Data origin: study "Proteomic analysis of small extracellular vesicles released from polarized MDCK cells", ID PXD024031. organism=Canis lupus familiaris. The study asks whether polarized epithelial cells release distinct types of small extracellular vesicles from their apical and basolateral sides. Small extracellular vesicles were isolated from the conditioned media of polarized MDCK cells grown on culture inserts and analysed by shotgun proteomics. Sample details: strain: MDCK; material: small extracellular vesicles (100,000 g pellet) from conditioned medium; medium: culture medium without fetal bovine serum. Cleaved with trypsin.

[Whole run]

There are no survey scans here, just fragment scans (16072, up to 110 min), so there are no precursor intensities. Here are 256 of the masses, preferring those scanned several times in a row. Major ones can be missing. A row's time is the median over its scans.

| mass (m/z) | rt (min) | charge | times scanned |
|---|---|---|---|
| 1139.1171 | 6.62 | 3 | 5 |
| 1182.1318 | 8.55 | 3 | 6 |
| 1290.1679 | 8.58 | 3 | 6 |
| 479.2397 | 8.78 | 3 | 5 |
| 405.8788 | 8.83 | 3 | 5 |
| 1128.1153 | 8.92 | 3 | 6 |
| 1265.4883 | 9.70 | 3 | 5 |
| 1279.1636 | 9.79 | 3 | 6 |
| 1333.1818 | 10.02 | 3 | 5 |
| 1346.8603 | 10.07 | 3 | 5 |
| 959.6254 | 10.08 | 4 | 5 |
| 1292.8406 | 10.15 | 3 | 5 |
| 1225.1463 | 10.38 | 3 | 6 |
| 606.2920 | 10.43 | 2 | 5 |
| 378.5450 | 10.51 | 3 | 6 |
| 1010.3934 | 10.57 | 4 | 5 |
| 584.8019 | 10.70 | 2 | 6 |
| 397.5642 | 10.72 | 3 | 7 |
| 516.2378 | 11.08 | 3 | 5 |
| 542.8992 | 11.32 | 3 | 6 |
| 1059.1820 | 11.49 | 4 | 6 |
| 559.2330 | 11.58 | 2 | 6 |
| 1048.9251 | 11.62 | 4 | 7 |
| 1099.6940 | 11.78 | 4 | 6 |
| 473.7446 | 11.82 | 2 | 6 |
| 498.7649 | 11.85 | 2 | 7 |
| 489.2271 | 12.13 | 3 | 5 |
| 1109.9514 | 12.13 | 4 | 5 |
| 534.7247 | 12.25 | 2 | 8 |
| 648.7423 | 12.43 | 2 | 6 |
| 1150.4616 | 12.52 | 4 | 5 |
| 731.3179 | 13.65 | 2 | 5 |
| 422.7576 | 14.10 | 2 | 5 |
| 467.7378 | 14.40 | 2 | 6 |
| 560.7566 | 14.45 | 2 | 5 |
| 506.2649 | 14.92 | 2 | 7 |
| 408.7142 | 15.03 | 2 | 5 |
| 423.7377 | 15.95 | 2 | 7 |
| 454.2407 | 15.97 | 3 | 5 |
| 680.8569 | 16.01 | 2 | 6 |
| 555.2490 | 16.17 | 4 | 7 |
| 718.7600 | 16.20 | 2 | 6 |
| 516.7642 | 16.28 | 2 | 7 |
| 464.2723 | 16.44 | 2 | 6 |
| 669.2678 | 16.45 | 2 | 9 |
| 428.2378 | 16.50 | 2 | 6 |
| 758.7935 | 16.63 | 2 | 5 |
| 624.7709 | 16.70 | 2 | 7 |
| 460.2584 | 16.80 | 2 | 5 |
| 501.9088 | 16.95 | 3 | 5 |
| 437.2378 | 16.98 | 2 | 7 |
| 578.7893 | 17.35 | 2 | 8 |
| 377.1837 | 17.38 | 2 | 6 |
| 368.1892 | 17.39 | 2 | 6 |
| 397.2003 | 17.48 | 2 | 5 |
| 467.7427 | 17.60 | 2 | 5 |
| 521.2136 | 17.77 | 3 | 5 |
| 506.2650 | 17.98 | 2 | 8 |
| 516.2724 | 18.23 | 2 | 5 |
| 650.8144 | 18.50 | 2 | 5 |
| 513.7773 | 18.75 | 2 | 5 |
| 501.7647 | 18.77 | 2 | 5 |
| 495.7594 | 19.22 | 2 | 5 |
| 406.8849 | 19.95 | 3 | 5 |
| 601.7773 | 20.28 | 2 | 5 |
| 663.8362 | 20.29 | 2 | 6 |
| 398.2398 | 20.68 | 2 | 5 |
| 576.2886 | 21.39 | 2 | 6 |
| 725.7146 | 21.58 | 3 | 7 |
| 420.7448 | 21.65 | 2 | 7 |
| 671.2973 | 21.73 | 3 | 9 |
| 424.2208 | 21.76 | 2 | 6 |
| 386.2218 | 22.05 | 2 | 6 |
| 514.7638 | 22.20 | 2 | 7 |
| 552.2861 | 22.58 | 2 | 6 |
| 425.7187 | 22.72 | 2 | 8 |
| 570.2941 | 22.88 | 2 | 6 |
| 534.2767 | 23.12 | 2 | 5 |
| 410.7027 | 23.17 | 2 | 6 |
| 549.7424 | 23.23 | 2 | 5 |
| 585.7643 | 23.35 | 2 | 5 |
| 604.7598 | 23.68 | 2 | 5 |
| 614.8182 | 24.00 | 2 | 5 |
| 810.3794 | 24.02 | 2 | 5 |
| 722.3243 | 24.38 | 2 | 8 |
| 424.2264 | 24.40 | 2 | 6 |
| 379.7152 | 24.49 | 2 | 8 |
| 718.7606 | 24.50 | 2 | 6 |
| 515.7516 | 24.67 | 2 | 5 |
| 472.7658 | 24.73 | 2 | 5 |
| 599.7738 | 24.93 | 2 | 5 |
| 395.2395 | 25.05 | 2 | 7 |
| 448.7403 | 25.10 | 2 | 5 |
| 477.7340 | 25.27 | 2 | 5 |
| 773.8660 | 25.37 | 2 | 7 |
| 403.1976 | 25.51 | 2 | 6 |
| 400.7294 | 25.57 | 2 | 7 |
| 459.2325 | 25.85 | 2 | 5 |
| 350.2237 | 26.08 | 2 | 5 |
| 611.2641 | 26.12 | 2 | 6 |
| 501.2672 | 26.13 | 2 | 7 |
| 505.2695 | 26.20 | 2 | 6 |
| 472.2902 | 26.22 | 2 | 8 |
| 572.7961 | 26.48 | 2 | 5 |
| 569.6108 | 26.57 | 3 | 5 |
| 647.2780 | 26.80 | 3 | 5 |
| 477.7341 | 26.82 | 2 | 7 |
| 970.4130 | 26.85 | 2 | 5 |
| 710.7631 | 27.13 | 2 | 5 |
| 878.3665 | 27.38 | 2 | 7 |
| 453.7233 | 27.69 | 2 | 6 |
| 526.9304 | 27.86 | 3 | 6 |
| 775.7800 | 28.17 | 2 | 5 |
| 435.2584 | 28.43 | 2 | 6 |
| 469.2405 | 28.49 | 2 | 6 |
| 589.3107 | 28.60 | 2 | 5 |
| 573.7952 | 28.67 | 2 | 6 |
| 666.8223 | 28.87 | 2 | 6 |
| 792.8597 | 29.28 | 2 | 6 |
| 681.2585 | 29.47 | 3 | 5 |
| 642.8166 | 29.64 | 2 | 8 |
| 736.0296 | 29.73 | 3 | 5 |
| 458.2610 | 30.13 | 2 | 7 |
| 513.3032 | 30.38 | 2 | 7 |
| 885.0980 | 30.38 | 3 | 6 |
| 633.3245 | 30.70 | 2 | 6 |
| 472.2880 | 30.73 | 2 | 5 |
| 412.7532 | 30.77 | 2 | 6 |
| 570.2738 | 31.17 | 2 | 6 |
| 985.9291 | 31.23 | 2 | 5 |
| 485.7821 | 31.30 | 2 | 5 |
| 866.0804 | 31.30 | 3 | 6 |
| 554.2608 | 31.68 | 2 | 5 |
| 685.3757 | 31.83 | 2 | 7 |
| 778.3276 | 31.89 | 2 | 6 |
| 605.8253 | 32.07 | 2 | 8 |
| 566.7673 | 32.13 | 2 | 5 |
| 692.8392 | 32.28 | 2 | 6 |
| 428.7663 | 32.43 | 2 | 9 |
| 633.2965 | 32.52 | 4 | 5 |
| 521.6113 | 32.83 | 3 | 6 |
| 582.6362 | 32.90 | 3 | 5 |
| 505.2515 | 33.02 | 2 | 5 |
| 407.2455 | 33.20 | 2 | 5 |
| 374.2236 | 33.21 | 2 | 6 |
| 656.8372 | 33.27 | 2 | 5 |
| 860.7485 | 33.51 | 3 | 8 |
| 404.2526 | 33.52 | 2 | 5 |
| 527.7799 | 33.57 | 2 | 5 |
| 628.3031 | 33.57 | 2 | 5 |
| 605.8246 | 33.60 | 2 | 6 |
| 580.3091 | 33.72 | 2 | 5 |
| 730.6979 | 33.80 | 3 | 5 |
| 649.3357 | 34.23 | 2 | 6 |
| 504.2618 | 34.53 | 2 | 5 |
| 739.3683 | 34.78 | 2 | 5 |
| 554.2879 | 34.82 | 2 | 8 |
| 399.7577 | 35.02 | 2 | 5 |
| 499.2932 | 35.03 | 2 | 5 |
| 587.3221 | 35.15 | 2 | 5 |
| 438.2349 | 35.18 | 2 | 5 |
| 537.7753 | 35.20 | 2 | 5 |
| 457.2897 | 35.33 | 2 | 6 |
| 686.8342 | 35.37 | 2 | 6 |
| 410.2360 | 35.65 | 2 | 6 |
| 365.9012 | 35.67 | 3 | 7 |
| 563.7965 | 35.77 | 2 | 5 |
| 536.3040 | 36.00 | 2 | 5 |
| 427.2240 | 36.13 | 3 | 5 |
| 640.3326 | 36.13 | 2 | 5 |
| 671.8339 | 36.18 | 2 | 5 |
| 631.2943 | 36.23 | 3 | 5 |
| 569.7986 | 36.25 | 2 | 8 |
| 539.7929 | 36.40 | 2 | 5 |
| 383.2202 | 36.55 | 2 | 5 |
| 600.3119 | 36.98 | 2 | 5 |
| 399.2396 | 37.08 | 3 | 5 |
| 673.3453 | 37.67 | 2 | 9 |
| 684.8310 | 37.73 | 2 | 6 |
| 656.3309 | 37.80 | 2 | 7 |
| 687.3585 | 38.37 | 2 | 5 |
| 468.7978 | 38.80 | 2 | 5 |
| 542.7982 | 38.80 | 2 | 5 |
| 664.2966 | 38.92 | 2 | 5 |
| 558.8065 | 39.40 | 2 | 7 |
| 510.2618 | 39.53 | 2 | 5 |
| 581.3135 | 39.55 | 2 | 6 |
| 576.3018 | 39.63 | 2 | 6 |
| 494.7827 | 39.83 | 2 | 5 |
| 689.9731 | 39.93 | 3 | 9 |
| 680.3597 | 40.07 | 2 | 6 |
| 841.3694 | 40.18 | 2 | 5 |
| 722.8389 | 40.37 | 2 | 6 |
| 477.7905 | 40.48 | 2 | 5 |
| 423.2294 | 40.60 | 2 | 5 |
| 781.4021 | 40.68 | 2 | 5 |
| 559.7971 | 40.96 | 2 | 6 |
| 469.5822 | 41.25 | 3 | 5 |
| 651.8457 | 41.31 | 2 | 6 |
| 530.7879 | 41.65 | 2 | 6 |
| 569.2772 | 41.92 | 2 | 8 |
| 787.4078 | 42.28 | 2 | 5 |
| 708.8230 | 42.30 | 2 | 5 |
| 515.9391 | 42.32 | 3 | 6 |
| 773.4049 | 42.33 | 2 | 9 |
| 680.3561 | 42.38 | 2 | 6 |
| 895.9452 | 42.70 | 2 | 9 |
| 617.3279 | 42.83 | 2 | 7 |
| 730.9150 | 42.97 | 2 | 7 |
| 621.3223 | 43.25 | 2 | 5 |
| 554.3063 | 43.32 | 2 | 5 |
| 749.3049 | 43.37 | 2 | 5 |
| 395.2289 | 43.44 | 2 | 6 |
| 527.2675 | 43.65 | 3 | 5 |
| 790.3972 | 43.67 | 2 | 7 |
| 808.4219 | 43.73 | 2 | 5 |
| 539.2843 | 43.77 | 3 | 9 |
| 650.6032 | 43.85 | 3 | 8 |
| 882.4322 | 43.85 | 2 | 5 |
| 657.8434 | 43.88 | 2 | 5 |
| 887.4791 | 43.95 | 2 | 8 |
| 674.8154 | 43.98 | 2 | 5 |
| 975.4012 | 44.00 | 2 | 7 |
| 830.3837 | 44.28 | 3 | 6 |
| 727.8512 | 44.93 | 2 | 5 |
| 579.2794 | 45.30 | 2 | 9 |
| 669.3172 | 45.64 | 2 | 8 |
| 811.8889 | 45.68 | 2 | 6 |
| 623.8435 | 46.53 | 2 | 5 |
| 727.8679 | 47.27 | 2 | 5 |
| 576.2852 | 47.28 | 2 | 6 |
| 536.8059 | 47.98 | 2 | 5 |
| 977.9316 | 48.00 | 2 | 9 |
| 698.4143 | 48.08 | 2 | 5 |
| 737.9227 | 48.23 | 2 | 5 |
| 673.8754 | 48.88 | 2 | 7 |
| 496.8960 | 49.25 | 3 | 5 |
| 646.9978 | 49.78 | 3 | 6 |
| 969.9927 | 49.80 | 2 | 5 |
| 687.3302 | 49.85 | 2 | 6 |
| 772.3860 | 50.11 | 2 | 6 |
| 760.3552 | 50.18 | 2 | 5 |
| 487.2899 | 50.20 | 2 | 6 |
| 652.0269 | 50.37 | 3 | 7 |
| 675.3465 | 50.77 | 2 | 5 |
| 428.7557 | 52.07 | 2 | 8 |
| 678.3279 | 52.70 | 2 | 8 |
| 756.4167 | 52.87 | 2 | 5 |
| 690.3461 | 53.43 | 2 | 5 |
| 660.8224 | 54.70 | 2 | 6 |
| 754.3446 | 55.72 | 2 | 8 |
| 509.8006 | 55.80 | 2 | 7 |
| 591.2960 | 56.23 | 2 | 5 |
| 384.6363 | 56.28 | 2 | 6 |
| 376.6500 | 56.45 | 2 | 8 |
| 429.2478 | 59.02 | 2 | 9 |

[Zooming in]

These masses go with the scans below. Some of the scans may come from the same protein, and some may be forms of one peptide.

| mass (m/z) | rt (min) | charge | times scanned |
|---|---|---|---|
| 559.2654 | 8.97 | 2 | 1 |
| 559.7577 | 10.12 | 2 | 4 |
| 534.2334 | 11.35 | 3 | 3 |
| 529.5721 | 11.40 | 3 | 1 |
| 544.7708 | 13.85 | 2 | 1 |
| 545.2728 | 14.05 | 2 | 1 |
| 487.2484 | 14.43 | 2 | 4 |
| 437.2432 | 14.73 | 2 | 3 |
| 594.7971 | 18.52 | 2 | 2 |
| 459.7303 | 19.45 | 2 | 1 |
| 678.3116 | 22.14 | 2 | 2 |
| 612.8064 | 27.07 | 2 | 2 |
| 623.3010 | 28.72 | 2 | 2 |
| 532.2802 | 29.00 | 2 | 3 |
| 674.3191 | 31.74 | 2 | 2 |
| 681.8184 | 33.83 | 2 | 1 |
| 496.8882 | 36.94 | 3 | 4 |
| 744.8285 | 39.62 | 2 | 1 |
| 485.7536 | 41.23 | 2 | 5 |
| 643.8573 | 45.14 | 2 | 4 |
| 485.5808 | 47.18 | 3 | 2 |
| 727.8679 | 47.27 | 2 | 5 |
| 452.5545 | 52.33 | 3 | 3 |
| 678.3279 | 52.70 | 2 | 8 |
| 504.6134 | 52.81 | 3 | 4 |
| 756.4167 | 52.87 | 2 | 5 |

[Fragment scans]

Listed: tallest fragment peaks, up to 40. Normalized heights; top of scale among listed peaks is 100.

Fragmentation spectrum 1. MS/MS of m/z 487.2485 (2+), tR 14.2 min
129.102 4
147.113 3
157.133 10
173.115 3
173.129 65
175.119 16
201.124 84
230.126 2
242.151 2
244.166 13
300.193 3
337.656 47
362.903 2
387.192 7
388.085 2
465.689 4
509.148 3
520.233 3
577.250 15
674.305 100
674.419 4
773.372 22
Candidates, best first:
1. TVVPGC[+57.0215]GQR [99%]
Source protein: Tetraspanin (A0A8C0RS02)
Fragment matches: 175.12 [y1+], 520.23 [y4+], 577.25 [y5+], 674.31 [y6+], 337.66 [y6++], 773.37 [y7+], 387.19 [y7++], 201.12 [b2+], 300.19 [b3+], 173.13 [a2+]

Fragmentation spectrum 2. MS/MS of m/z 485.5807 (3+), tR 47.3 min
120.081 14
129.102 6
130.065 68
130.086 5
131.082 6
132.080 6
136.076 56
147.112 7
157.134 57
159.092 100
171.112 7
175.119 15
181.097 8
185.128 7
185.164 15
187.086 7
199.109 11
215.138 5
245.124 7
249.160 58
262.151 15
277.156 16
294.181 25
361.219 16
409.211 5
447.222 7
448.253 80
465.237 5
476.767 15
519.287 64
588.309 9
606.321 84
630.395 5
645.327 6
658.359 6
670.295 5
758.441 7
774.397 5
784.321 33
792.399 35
Candidates, best first:
1. LYTSPTWSASVSR [99%]
Source protein: Galectin-3-binding protein (CANT1, A0A8C0RWJ2)
Fragment matches: 175.12 [y1+], 262.15 [y2+], 361.22 [y3+], 448.25 [y4+], 519.29 [y5+], 606.32 [y6+], 792.40 [y7+], 447.22 [y8++], 277.16 [b2+], 465.24 [b4+], 245.12 [y2-NH3+], 588.31 [y6-H2O+], 774.40 [y7-H2O+], 645.33 [b6-H2O+], 249.16 [a2+], 171.11 [PT-CO internal], 181.10 [PT-H2O internal], 199.11 [PT internal], 136.08 [Imm-Y], 159.09 [Imm-W]

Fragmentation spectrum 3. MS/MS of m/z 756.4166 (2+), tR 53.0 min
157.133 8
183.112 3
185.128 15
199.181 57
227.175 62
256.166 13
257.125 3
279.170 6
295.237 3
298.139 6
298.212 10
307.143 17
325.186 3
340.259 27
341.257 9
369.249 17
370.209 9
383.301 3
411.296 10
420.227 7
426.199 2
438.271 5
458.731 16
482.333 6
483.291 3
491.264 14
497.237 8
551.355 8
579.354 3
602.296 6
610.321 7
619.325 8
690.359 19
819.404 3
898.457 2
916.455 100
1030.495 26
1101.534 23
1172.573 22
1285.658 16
Candidates, best first:
1. LILAANPEAQALC[+57.0215]K [99%]
Source protein: Galectin-3-binding protein (CANT1, A0A8C0RWJ2)
Fragment matches: 307.14 [y2+], 420.23 [y3+], 491.26 [y4+], 619.33 [y5+], 690.36 [y6+], 819.40 [y7+], 916.46 [y8+], 458.73 [y8++], 1030.50 [y9+], 1101.53 [y10+], 1172.57 [y11+], 1285.66 [y12+], 227.18 [b2+], 340.26 [b3+], 411.30 [b4+], 482.33 [b5+], 602.30 [y5-NH3+], 579.35 [b6-NH3+], 199.18 [a2+], 383.30 [a4+], 157.13 [LA-CO internal], 185.13 [LA internal], 256.17 [LAA internal], 257.13 [AAN internal], 298.14 [PEA internal], 298.21 [ILA internal], 369.25 [ILAA internal], 370.21 [LAAN internal], 426.20 [PEAQ internal], 497.24 [PEAQA internal], 610.32 [PEAQAL internal]

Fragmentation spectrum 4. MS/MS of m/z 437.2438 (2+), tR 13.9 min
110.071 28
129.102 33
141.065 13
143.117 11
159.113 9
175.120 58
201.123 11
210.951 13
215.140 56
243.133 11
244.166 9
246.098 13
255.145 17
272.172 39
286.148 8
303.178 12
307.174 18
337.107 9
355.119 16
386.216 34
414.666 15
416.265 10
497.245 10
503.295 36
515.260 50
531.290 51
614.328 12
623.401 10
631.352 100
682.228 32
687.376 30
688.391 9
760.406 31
Candidates, best first:
1. LEQSLQR [99%]
Source protein: Periplakin (PPL, A0A8I3P0I4)
Fragment matches: 175.12 [y1+], 303.18 [y2+], 416.27 [y3+], 503.30 [y4+], 631.35 [y5+], 760.41 [y6+], 243.13 [b2+], 286.15 [y2-NH3+], 614.33 [y5-NH3+], 307.17 [y5-H2O++], 215.14 [a2+], 201.12 [SL internal]
Probably co-isolated: GC[+57.0215]HPDDIENPR, 3+, precursor 437.19. Ions: 272.17 [y2+], 355.12 [b3+], 386.22 [y3+], 515.26 [y4+], 682.23 [b6+]

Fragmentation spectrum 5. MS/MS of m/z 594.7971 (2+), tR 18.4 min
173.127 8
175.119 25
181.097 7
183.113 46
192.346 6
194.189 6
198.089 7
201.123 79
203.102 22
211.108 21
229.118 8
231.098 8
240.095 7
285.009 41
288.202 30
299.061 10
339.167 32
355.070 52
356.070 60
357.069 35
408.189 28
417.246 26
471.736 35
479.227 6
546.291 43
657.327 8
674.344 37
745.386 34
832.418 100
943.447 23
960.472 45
Candidates, best first:
1. EVQSAQEEIR [99%]
Source protein: Periplakin (PPL, A0A8I3P0I4)
Fragment matches: 175.12 [y1+], 288.20 [y2+], 417.25 [y3+], 546.29 [y4+], 674.34 [y5+], 745.39 [y6+], 832.42 [y7+], 960.47 [y8+], 229.12 [b2+], 657.33 [y5-NH3+], 943.45 [y8-NH3+], 471.74 [y8-H2O++], 211.11 [b2-H2O+], 339.17 [b3-H2O+], 201.12 [a2+]

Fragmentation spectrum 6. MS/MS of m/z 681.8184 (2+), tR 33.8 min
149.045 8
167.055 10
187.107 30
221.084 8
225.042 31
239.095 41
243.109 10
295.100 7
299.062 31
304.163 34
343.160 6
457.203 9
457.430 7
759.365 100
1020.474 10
Candidates, best first:
1. DVQNFPAATDER [90%]
Source protein: Protein diaphanous homolog 1 (DIAPH1, A0A8C0M2C3)
Fragment matches: 304.16 [y2+], 759.37 [y7+], 1020.47 [y9+], 343.16 [b3+], 457.20 [b4+], 187.11 [a2+], 243.11 [QN internal]

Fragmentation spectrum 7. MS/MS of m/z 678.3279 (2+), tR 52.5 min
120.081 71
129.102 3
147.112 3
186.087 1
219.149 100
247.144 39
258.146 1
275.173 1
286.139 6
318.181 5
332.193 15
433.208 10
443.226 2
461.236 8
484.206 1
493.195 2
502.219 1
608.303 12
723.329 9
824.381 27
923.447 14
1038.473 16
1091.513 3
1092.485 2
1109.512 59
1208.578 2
Candidates, best first:
1. FVADVTDFEGQK [99%]
Source protein: Galectin-3-binding protein (CANT1, A0A8C0RWJ2)
Fragment matches: 147.11 [y1+], 275.17 [y2+], 332.19 [y3+], 461.24 [y4+], 608.30 [y5+], 723.33 [y6+], 824.38 [y7+], 923.45 [y8+], 1038.47 [y9+], 1109.51 [y10+], 1208.58 [y11+], 247.14 [b2+], 318.18 [b3+], 433.21 [b4+], 129.10 [y1-H2O+], 258.15 [y2-NH3+], 443.23 [y4-H2O+], 1092.49 [y10-NH3+], 219.15 [a2+], 186.09 [GQ internal], 286.14 [VAD internal], 493.20 [TDFE internal], 120.08 [Imm-F]

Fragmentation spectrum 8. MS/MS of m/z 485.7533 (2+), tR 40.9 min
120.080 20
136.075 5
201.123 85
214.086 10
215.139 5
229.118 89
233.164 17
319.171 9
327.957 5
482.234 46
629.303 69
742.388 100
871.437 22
Candidates, best first:
1. VEIFYSGR [99%]
Source protein: Galectin-3-binding protein (CANT1, A0A8C0RWJ2)
Fragment matches: 319.17 [y3+], 482.23 [y4+], 629.30 [y5+], 742.39 [y6+], 871.44 [y7+], 229.12 [b2+], 201.12 [a2+], 120.08 [Imm-F], 136.08 [Imm-Y]

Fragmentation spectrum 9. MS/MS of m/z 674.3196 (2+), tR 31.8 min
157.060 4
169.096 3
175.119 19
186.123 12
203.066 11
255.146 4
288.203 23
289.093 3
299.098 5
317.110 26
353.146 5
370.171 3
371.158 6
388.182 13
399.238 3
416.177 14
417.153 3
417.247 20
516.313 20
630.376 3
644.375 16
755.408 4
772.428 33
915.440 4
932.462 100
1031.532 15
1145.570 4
Candidates, best first:
1. SDNVC[+57.0215]QQVELR [99%]
Source protein: Periplakin (PPL, A0A8I3P0I4)
Fragment matches: 175.12 [y1+], 288.20 [y2+], 417.25 [y3+], 516.31 [y4+], 644.38 [y5+], 772.43 [y6+], 932.46 [y7+], 1031.53 [y8+], 1145.57 [y9+], 203.07 [b2+], 317.11 [b3+], 416.18 [b4+], 399.24 [y3-H2O+], 755.41 [y6-NH3+], 915.44 [y7-NH3+], 299.10 [b3-H2O+], 388.18 [a4+], 417.15 [C[+57.0215]QQ internal]

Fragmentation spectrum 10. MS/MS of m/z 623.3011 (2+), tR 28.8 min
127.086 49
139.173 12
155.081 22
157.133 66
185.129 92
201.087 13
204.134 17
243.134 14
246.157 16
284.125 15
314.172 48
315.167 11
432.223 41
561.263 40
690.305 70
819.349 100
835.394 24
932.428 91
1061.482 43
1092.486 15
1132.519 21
Candidates, best first:
1. LAELEEEGEAR [99%]
Source protein: Periplakin (PPL, A0A8I3P0I4)
Fragment matches: 246.16 [y2+], 432.22 [y4+], 561.26 [y5+], 690.31 [y6+], 819.35 [y7+], 932.43 [y8+], 1061.48 [y9+], 1132.52 [y10+], 185.13 [b2+], 314.17 [b3+], 157.13 [a2+], 201.09 [AE internal], 243.13 [EL internal]

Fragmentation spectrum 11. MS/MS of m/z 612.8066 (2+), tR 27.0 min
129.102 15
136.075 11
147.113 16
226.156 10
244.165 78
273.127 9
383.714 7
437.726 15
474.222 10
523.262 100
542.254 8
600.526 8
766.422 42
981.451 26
Candidates, best first:
1. [+42.0106]-MVADPPRGDPK [90%]
Source protein: Amino acid transporter (SLC1A5, K7ZSN9)
Fragment matches: 147.11 [y1+], 244.17 [y2+], 766.42 [y7+], 383.71 [y7++], 273.13 [b2+], 981.45 [b9+], 129.10 [y1-H2O+], 226.16 [y2-H2O+], 523.26 [PPRGD internal]

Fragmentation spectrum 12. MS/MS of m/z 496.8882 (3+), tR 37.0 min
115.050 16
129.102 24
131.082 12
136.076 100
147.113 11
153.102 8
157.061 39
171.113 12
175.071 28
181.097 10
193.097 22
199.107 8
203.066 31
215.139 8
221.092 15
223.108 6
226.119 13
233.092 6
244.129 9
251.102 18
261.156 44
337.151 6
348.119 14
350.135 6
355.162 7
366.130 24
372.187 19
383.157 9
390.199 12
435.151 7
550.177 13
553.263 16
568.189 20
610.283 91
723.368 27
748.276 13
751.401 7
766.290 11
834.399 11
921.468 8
Candidates, best first:
1. SDYSDPTIGYENK [99%]
Source protein: Galectin-3-binding protein (CANT1, A0A8C0RWJ2)
Fragment matches: 147.11 [y1+], 261.16 [y2+], 131.08 [y2++], 390.20 [y3+], 553.26 [y4+], 610.28 [y5+], 723.37 [y6+], 921.47 [y8+], 203.07 [b2+], 366.13 [b3+], 568.19 [b5+], 766.29 [b7+], 129.10 [y1-H2O+], 244.13 [y2-NH3+], 372.19 [y3-H2O+], 348.12 [b3-H2O+], 435.15 [b4-H2O+], 550.18 [b5-H2O+], 748.28 [b7-H2O+], 175.07 [a2+], 171.11 [IG internal], 181.10 [PT-H2O internal], 193.10 [GY-CO internal], 199.11 [PT internal], 215.14 [TI internal], 221.09 [GY internal], 223.11 [YS-CO internal], 233.09 [YS-H2O internal], 251.10 [YS internal], 350.14 [GYE internal], 136.08 [Imm-Y]

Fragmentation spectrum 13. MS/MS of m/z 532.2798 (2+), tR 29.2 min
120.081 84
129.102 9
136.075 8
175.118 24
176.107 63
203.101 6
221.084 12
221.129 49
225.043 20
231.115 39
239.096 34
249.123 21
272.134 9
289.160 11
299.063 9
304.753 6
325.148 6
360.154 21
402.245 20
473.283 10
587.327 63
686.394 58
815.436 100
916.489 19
Candidates, best first:
1. FTEVNAINR [99%]
Source protein: Periplakin (PPL, A0A8I3P0I4)
Fragment matches: 175.12 [y1+], 289.16 [y2+], 402.25 [y3+], 473.28 [y4+], 587.33 [y5+], 686.39 [y6+], 815.44 [y7+], 916.49 [y8+], 249.12 [b2+], 272.13 [y2-NH3+], 231.12 [b2-H2O+], 360.15 [b3-H2O+], 221.13 [a2+], 120.08 [Imm-F]

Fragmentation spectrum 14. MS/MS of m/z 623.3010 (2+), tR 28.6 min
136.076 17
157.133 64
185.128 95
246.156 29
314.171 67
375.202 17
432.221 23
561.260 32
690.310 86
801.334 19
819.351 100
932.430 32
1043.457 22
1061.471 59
The same precursor as scan 10 and at about the same time. Shared peaks include scan 10's b3+, y2+, y4+, y5+, y6+, y7+, y8+ and y9+.
Candidates, best first:
1. LAELEEEGEAR [99%]
Source protein: Periplakin (PPL, A0A8I3P0I4)
Fragment matches: 246.16 [y2+], 375.20 [y3+], 432.22 [y4+], 561.26 [y5+], 690.31 [y6+], 819.35 [y7+], 932.43 [y8+], 1061.47 [y9+], 185.13 [b2+], 314.17 [b3+], 801.33 [y7-H2O+], 1043.46 [y9-H2O+], 157.13 [a2+]

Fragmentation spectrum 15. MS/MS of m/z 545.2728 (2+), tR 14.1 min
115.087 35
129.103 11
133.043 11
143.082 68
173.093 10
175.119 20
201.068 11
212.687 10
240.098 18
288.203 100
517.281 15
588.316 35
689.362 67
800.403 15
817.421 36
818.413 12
Candidates, best first:
1. AAEQTANDLR as its M+1 isotope [99%]
Source protein: Myosin heavy chain 14 (MYH14, A0A8C0SH75)
Fragment matches: 175.12 [y1+], 288.20 [y2+], 517.28 [y4+], 588.32 [y5+], 689.36 [y6+], 817.42 [y7+], 143.08 [b2+], 800.40 [y7-NH3+], 115.09 [a2+], 173.09 [TA internal]

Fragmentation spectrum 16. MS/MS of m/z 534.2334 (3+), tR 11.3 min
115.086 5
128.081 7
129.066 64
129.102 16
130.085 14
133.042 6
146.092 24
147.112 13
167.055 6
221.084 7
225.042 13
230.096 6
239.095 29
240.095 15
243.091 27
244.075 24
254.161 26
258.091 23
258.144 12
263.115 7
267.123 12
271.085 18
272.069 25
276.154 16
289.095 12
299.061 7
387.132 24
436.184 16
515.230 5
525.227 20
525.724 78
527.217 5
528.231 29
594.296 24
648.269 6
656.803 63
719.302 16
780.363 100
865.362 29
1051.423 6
Candidates, best first:
1. QC[+57.0215]PRPAGDADPC[+57.0215]EK [99%]
Source protein: Amino acid transporter (SLC1A5, K7ZSN9)
Fragment matches: 147.11 [y1+], 276.15 [y2+], 436.18 [y3+], 267.12 [y4++], 648.27 [y5+], 719.30 [y6+], 656.80 [y12++], 289.10 [b2+], 129.10 [y1-H2O+], 130.09 [y1-NH3+], 258.14 [y2-H2O+], 515.23 [y4-H2O+], 271.09 [b2-H2O+], 272.07 [b2-NH3+], 525.23 [b4-NH3+], 263.12 [b4-NH3++], 865.36 [b8-NH3+], 1051.42 [b10-NH3+], 525.72 [b10-H2O++], 528.23 [p-H2O+++], 129.07 [AG internal], 230.10 [C[+57.0215]P-CO internal], 254.16 [PR internal], 258.09 [C[+57.0215]P internal], 387.13 [PC[+57.0215]E internal], 594.30 [PRPAGD internal], 133.04 [Imm-C(cam)]

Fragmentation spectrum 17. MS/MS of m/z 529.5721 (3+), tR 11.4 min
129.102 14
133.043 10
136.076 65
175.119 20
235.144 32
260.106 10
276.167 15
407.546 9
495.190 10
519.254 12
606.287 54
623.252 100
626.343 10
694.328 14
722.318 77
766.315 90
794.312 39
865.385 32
Candidates, best first:
1. HNQDAGVVC[+57.0215]SNETR [99%]
Source protein: Galectin-3-binding protein (CANT1, A0A8C0RWJ2)
Fragment matches: 175.12 [y1+], 276.17 [y2+], 519.25 [y4+], 606.29 [y5+], 766.32 [y6+], 865.39 [y7+], 495.19 [b4+], 623.25 [b6+], 722.32 [b7+], 694.33 [a7+], 260.11 [VC[+57.0215] internal], 133.04 [Imm-C(cam)]

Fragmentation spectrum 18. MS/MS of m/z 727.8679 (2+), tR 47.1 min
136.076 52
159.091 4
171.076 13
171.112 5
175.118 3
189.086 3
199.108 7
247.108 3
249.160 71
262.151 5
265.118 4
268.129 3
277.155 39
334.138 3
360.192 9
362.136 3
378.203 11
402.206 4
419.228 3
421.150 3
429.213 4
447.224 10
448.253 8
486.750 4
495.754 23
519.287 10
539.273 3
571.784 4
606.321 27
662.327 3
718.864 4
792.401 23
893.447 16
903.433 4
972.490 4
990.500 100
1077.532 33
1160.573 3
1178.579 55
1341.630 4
Same neutral mass as scan 2, at another charge and at about the same time. Recurring here: scan 2's b2+, y1+, y2+, y4+, y5+, y6+, y7+ and y8++.
Candidates, best first:
1. LYTSPTWSASVSR [99%]
Source protein: Galectin-3-binding protein (CANT1, A0A8C0RWJ2)
Fragment matches: 175.12 [y1+], 262.15 [y2+], 448.25 [y4+], 519.29 [y5+], 606.32 [y6+], 792.40 [y7+], 893.45 [y8+], 447.22 [y8++], 990.50 [y9+], 495.75 [y9++], 1077.53 [y10+], 539.27 [y10++], 1178.58 [y11+], 277.16 [b2+], 378.20 [b3+], 972.49 [y9-H2O+], 486.75 [y9-H2O++], 1160.57 [y11-H2O+], 360.19 [b3-H2O+], 249.16 [a2+], 718.86 [p-H2O++], 171.08 [TS-H2O internal], 171.11 [PT-CO internal], 189.09 [TS internal], 199.11 [PT internal], 247.11 [YT-H2O internal], 265.12 [YT internal], 136.08 [Imm-Y], 159.09 [Imm-W]

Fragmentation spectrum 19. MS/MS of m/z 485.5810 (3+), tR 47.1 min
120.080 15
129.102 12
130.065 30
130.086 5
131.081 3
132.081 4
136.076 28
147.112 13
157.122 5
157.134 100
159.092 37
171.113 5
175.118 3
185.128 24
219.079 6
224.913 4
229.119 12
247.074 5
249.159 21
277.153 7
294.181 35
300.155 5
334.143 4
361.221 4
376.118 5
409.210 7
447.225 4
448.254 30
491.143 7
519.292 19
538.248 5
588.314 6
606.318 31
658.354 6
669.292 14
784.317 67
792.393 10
The same neutral mass as scan 18, at another charge and at about the same time. Recurring here: scan 18's b2+, y1+, y4+, y5+, y6+, y7+ and y8++.
Candidates, best first:
1. LYTSPTWSASVSR [99%]
Source protein: Galectin-3-binding protein (CANT1, A0A8C0RWJ2)
Fragment matches: 175.12 [y1+], 361.22 [y3+], 448.25 [y4+], 519.29 [y5+], 606.32 [y6+], 792.39 [y7+], 447.23 [y8++], 277.15 [b2+], 588.31 [y6-H2O+], 249.16 [a2+], 136.08 [Imm-Y], 159.09 [Imm-W]

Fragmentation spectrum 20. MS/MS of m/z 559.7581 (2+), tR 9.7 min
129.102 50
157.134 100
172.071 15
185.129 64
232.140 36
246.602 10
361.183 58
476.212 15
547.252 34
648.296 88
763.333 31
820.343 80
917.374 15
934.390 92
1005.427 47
Candidates, best first:
1. LANGDTAN[+0.9840]EGR [99%]
Source protein: Galectin-3-binding protein (CANT1, A0A8C0RWJ2)
Fragment matches: 232.14 [y2+], 361.18 [y3+], 476.21 [y4+], 547.25 [y5+], 648.30 [y6+], 763.33 [y7+], 820.34 [y8+], 934.39 [y9+], 1005.43 [y10+], 185.13 [b2+], 917.37 [y9-NH3+], 157.13 [a2+], 172.07 [NG internal]

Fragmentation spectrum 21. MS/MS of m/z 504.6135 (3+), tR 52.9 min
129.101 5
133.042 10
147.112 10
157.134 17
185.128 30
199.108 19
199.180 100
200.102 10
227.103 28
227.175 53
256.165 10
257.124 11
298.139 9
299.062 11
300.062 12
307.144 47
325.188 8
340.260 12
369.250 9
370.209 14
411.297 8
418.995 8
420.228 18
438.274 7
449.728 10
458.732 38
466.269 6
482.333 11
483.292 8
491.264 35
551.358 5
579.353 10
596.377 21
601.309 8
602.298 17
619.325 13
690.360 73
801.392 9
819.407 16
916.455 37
The same neutral mass as scan 3, in a different charge state and at about the same time. Recurring here: scan 3's y2+, y3+, y4+, y5+, y6+, y7+, y8+ and y8++.
Candidates, best first:
1. LILAANPEAQALC[+57.0215]K [99%]
Source protein: Galectin-3-binding protein (CANT1, A0A8C0RWJ2)
Fragment matches: 147.11 [y1+], 307.14 [y2+], 420.23 [y3+], 491.26 [y4+], 619.33 [y5+], 690.36 [y6+], 819.41 [y7+], 916.46 [y8+], 458.73 [y8++], 227.18 [b2+], 340.26 [b3+], 411.30 [b4+], 482.33 [b5+], 596.38 [b6+], 129.10 [y1-H2O+], 602.30 [y5-NH3+], 801.39 [y7-H2O+], 449.73 [y8-H2O++], 579.35 [b6-NH3+], 199.18 [a2+], 157.13 [LA-CO internal], 185.13 [LA internal], 199.11 [PE-CO internal], 200.10 [AQ internal], 227.10 [PE internal], 256.17 [LAA internal], 257.12 [AAN internal], 298.14 [PEA internal], 369.25 [ILAA internal], 370.21 [LAAN internal], 133.04 [Imm-C(cam)]

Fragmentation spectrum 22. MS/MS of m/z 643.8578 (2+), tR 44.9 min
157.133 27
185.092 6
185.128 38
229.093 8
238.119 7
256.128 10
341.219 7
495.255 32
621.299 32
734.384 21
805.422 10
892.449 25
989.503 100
Candidates, best first:
1. ALIPSALGTNSSR [99%]
Source protein: Galectin-3-binding protein (CANT1, A0A8C0RWJ2)
Fragment matches: 621.30 [y6+], 734.38 [y7+], 805.42 [y8+], 892.45 [y9+], 989.50 [y10+], 495.26 [y10++], 185.13 [b2+], 157.13 [a2+], 185.09 [PS internal], 238.12 [PSA-H2O internal], 256.13 [PSA internal]

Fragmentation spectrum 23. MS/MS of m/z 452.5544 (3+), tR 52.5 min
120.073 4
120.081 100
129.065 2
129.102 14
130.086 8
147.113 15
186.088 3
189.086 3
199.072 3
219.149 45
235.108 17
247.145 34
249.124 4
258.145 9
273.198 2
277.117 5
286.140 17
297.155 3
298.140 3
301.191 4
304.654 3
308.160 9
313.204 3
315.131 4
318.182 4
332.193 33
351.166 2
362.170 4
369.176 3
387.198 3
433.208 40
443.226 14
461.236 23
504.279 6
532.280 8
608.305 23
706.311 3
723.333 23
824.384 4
Same neutral mass as scan 7, at another charge and at about the same time. The peaks in common include scan 7's b3+, b4+, y1+, y3+, y4+, y5+, y6+ and y7+.
Candidates, best first:
1. FVADVTDFEGQK [99%]
Source protein: Galectin-3-binding protein (CANT1, A0A8C0RWJ2)
Fragment matches: 147.11 [y1+], 332.19 [y3+], 461.24 [y4+], 608.31 [y5+], 304.65 [y5++], 723.33 [y6+], 362.17 [y6++], 824.38 [y7+], 247.15 [b2+], 318.18 [b3+], 433.21 [b4+], 532.28 [b5+], 129.10 [y1-H2O+], 130.09 [y1-NH3+], 258.15 [y2-NH3+], 443.23 [y4-H2O+], 706.31 [y6-NH3+], 219.15 [a2+], 504.28 [a5+], 186.09 [GQ internal], 249.12 [FE-CO internal], 277.12 [FE internal], 286.14 [VAD internal], 315.13 [EGQ internal], 120.08 [Imm-F]

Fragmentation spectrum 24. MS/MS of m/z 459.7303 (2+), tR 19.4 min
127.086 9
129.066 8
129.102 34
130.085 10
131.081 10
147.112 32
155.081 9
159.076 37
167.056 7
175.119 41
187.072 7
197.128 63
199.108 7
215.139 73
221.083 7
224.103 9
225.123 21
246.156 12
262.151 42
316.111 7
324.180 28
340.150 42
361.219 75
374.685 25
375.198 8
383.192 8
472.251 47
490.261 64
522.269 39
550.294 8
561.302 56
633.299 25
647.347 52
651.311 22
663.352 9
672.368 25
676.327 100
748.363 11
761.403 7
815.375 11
Candidates, best first:
1. ELDAEVSR [99%]
Source protein: Periplakin (PPL, A0A8I3P0I4)
Fragment matches: 175.12 [y1+], 262.15 [y2+], 361.22 [y3+], 490.26 [y4+], 561.30 [y5+], 676.33 [y6+], 472.25 [y4-H2O+], 225.12 [b2-H2O+], 340.15 [b3-H2O+], 215.14 [a2+], 159.08 [DA-CO internal], 187.07 [DA internal]

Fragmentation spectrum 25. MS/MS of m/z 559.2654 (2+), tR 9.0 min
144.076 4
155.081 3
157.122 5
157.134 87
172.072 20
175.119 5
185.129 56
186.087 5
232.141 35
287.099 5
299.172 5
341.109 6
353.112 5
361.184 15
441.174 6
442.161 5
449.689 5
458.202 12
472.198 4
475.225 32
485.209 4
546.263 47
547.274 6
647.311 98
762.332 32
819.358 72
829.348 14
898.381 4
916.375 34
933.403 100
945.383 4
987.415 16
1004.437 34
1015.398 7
Relative to scan 20, the neutral mass is about 0.99 Da lighter. Shared peaks include scan 20's b2+, y2+ and y3+. Moved by the same mass: that scan's y4+ to 475.23, y5+ to 546.26, y6+ to 647.31, y7+ to 762.33, y8+ to 819.36.
Candidates, best first:
1. LANGDTANEGR [99%]
Source protein: Galectin-3-binding protein (CANT1, A0A8C0RWJ2)
Fragment matches: 175.12 [y1+], 232.14 [y2+], 361.18 [y3+], 475.23 [y4+], 546.26 [y5+], 647.31 [y6+], 762.33 [y7+], 819.36 [y8+], 933.40 [y9+], 1004.44 [y10+], 185.13 [b2+], 299.17 [b3+], 458.20 [y4-NH3+], 916.38 [y9-NH3+], 987.42 [y10-NH3+], 157.13 [a2+], 144.08 [NG-CO internal], 172.07 [NG internal], 186.09 [AN internal], 287.10 [NGD internal]

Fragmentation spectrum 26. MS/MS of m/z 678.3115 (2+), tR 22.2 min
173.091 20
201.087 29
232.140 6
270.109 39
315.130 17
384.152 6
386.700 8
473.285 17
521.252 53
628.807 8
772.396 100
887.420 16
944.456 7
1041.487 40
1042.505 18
Candidates, best first:
1. AENPGDPSDLQGR [99%]
Source protein: Periplakin (PPL, A0A8I3P0I4)
Fragment matches: 232.14 [y2+], 473.29 [y4+], 772.40 [y7+], 386.70 [y7++], 887.42 [y8+], 1041.49 [y10+], 521.25 [y10++], 201.09 [b2+], 315.13 [b3+], 173.09 [a2+], 270.11 [PGD internal], 384.15 [NPGD internal]

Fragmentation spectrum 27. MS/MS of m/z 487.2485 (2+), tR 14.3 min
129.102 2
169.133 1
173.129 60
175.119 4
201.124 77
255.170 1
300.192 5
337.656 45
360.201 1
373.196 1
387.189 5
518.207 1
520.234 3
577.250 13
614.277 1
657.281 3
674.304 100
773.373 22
The same precursor as scan 1 and at about the same time. Recurring here: scan 1's b3+, y1+, y4+, y5+, y6+, y6++, y7+ and y7++.
Candidates, best first:
1. TVVPGC[+57.0215]GQR [99%]
Source protein: Tetraspanin (A0A8C0RS02)
Fragment matches: 175.12 [y1+], 360.20 [y3+], 520.23 [y4+], 577.25 [y5+], 674.30 [y6+], 337.66 [y6++], 773.37 [y7+], 387.19 [y7++], 201.12 [b2+], 300.19 [b3+], 657.28 [y6-NH3+], 173.13 [a2+]

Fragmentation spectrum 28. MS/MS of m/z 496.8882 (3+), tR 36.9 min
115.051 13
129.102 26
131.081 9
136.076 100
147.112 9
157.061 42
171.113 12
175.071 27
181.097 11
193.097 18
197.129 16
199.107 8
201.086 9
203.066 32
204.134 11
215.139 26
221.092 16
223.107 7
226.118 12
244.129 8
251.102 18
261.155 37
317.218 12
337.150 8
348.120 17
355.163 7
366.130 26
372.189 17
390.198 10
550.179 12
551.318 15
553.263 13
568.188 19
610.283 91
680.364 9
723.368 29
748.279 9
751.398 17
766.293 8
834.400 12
Same precursor as scan 12 and at about the same time. The peaks in common include that scan's b7+, y1+, y2+, y2++, y3+, y4+, y5+ and y6+.
Candidates, best first:
1. SDYSDPTIGYENK [99%]
Source protein: Galectin-3-binding protein (CANT1, A0A8C0RWJ2)
Fragment matches: 147.11 [y1+], 261.16 [y2+], 131.08 [y2++], 390.20 [y3+], 553.26 [y4+], 610.28 [y5+], 723.37 [y6+], 203.07 [b2+], 366.13 [b3+], 568.19 [b5+], 766.29 [b7+], 129.10 [y1-H2O+], 244.13 [y2-NH3+], 372.19 [y3-H2O+], 348.12 [b3-H2O+], 550.18 [b5-H2O+], 748.28 [b7-H2O+], 175.07 [a2+], 171.11 [IG internal], 181.10 [PT-H2O internal], 193.10 [GY-CO internal], 197.13 [TI-H2O internal], 199.11 [PT internal], 215.14 [TI internal], 221.09 [GY internal], 223.11 [YS-CO internal], 251.10 [YS internal], 136.08 [Imm-Y]

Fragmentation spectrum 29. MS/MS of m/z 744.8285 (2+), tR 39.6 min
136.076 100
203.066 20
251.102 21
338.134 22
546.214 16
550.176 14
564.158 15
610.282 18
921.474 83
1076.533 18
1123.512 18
Same neutral mass as scan 12, at another charge, but 3 min later. Recurring here: scan 12's b2+, y5+ and y8+.
Candidates, best first:
1. SDYSDPTIGYENK [90%]
Source protein: Galectin-3-binding protein (CANT1, A0A8C0RWJ2)
Fragment matches: 610.28 [y5+], 921.47 [y8+], 1123.51 [y10+], 203.07 [b2+], 550.18 [b5-H2O+], 338.13 [a3+], 251.10 [YS internal], 136.08 [Imm-Y]

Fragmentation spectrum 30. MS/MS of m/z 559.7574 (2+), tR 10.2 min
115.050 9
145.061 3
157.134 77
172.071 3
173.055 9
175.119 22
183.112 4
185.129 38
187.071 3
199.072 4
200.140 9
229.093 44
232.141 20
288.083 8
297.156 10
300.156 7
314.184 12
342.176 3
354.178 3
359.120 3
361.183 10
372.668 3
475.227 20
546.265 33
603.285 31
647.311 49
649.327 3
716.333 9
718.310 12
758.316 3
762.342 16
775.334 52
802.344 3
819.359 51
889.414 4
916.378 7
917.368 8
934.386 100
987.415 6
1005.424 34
Same precursor as scan 20. A modification may sit on another residue here, which would move the fragments between the two sites. The peaks in common include that scan's b2+, y2+, y3+, y9+ and y10+.
Candidates, best first:
1. LAN[+0.9840]GDTANEGR [99%]
Source protein: Galectin-3-binding protein (CANT1, A0A8C0RWJ2)
Fragment matches: 175.12 [y1+], 232.14 [y2+], 361.18 [y3+], 475.23 [y4+], 546.27 [y5+], 647.31 [y6+], 762.34 [y7+], 819.36 [y8+], 934.39 [y9+], 1005.42 [y10+], 185.13 [b2+], 300.16 [b3+], 372.67 [y7-H2O++], 916.38 [y9-H2O+], 917.37 [y9-NH3+], 987.42 [y10-H2O+], 157.13 [a2+], 145.06 [N[+0.9840]G-CO internal], 173.06 [N[+0.9840]G internal], 187.07 [AN[+0.9840] internal], 288.08 [N[+0.9840]GD internal], 359.12 [AN[+0.9840]GD internal]

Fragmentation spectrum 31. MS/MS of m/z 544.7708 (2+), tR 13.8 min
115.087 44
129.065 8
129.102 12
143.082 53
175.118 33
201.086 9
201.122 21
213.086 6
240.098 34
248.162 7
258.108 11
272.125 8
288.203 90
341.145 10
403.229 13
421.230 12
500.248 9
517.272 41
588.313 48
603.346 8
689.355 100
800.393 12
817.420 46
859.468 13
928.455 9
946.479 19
Candidates, best first:
1. AAEQTANDLR [99%]
Source protein: Myosin heavy chain 14 (MYH14, A0A8C0SH75)
Fragment matches: 175.12 [y1+], 288.20 [y2+], 403.23 [y3+], 517.27 [y4+], 588.31 [y5+], 689.36 [y6+], 817.42 [y7+], 143.08 [b2+], 272.13 [b3+], 500.25 [y4-NH3+], 800.39 [y7-NH3+], 928.46 [y8-H2O+], 115.09 [a2+], 201.09 [AE internal], 240.10 [EQ-H2O internal], 258.11 [EQ internal]

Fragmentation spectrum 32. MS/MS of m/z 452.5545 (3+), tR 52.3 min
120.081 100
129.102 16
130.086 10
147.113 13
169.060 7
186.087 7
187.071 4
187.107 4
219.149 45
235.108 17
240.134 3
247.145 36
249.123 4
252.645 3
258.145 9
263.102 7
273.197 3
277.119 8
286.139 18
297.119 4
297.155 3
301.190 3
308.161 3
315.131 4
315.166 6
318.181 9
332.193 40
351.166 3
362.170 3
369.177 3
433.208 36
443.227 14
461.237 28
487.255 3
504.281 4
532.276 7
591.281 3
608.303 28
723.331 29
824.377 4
The same precursor as scan 23 and at about the same time. Recurring here: scan 23's b5+, y1+, y3+, y4+, y5+, y6+, y6++ and y7+.
Candidates, best first:
1. FVADVTDFEGQK [99%]
Source protein: Galectin-3-binding protein (CANT1, A0A8C0RWJ2)
Fragment matches: 147.11 [y1+], 332.19 [y3+], 461.24 [y4+], 608.30 [y5+], 723.33 [y6+], 362.17 [y6++], 824.38 [y7+], 247.15 [b2+], 318.18 [b3+], 433.21 [b4+], 532.28 [b5+], 129.10 [y1-H2O+], 130.09 [y1-NH3+], 258.15 [y2-NH3+], 315.17 [y3-NH3+], 443.23 [y4-H2O+], 591.28 [y5-NH3+], 219.15 [a2+], 504.28 [a5+], 186.09 [GQ internal], 187.07 [AD internal], 235.11 [DF-CO internal], 249.12 [FE-CO internal], 263.10 [DF internal], 277.12 [FE internal], 286.14 [VAD internal], 297.12 [EGQ-H2O internal], 315.13 [EGQ internal], 120.08 [Imm-F]

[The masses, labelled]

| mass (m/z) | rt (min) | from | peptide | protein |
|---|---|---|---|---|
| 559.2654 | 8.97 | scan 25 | LANGDTANEGR | CANT1 |
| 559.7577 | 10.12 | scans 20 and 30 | LAN[+0.9840]GDTANEGR | CANT1 |
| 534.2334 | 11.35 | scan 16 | QC[+57.0215]PRPAGDADPC[+57.0215]EK | SLC1A5 |
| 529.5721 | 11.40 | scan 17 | HNQDAGVVC[+57.0215]SNETR | CANT1 |
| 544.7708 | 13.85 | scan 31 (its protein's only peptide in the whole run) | AAEQTANDLR | MYH14 (rests on one peptide) |
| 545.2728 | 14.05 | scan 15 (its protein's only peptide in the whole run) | AAEQTANDLR as its M+1 isotope | MYH14 (rests on one peptide) |
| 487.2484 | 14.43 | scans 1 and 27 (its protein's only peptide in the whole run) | TVVPGC[+57.0215]GQR | Tetraspanin (A0A8C0RS02) (rests on one peptide) |
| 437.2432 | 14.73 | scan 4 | LEQSLQR | PPL |
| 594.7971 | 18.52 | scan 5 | EVQSAQEEIR | PPL |
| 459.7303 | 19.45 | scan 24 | ELDAEVSR | PPL |
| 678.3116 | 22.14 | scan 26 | AENPGDPSDLQGR | PPL |
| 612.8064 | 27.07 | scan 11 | [+42.0106]-MVADPPRGDPK | SLC1A5 |
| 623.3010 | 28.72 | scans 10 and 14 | LAELEEEGEAR | PPL |
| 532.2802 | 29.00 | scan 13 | FTEVNAINR | PPL |
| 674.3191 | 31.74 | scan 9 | SDNVC[+57.0215]QQVELR | PPL |
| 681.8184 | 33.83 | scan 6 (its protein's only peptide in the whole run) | DVQNFPAATDER | DIAPH1 (rests on one peptide) |
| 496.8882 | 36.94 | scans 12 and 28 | SDYSDPTIGYENK | CANT1 |
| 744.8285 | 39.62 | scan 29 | SDYSDPTIGYENK | CANT1 |
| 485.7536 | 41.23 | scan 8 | VEIFYSGR | CANT1 |
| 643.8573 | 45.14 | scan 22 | ALIPSALGTNSSR | CANT1 |
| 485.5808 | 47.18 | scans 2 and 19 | LYTSPTWSASVSR | CANT1 |
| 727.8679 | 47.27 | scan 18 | LYTSPTWSASVSR | CANT1 |
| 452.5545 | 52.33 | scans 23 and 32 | FVADVTDFEGQK | CANT1 |
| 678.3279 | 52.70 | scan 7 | FVADVTDFEGQK | CANT1 |
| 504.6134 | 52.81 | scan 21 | LILAANPEAQALC[+57.0215]K | CANT1 |
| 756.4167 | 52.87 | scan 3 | LILAANPEAQALC[+57.0215]K | CANT1 |

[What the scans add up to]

- Scans 2, 3, 7, 8, 12, 17, 18, 19, 20, 21, 22, 23, 25, 28, 29, 30 and 32: 8 peptides of Galectin-3-binding protein (CANT1, A0A8C0RWJ2). These scans cover residues 403-421, 492-505, 553-566, 787-799, 860-872 and 881-905 of its 936 residues.
- Scans 4, 5, 9, 10, 13, 14, 24 and 26: 7 peptides of Periplakin (PPL, A0A8I3P0I4). These scans cover residues 501-513, 625-631, 719-729, 854-862, 920-929, 1435-1445 and 1539-1546 of its 1763 residues.
- Scans 11 and 16: 2 peptides of Amino acid transporter (SLC1A5, K7ZSN9). These scans cover residues 1-11 and 527-540 of its 544 residues.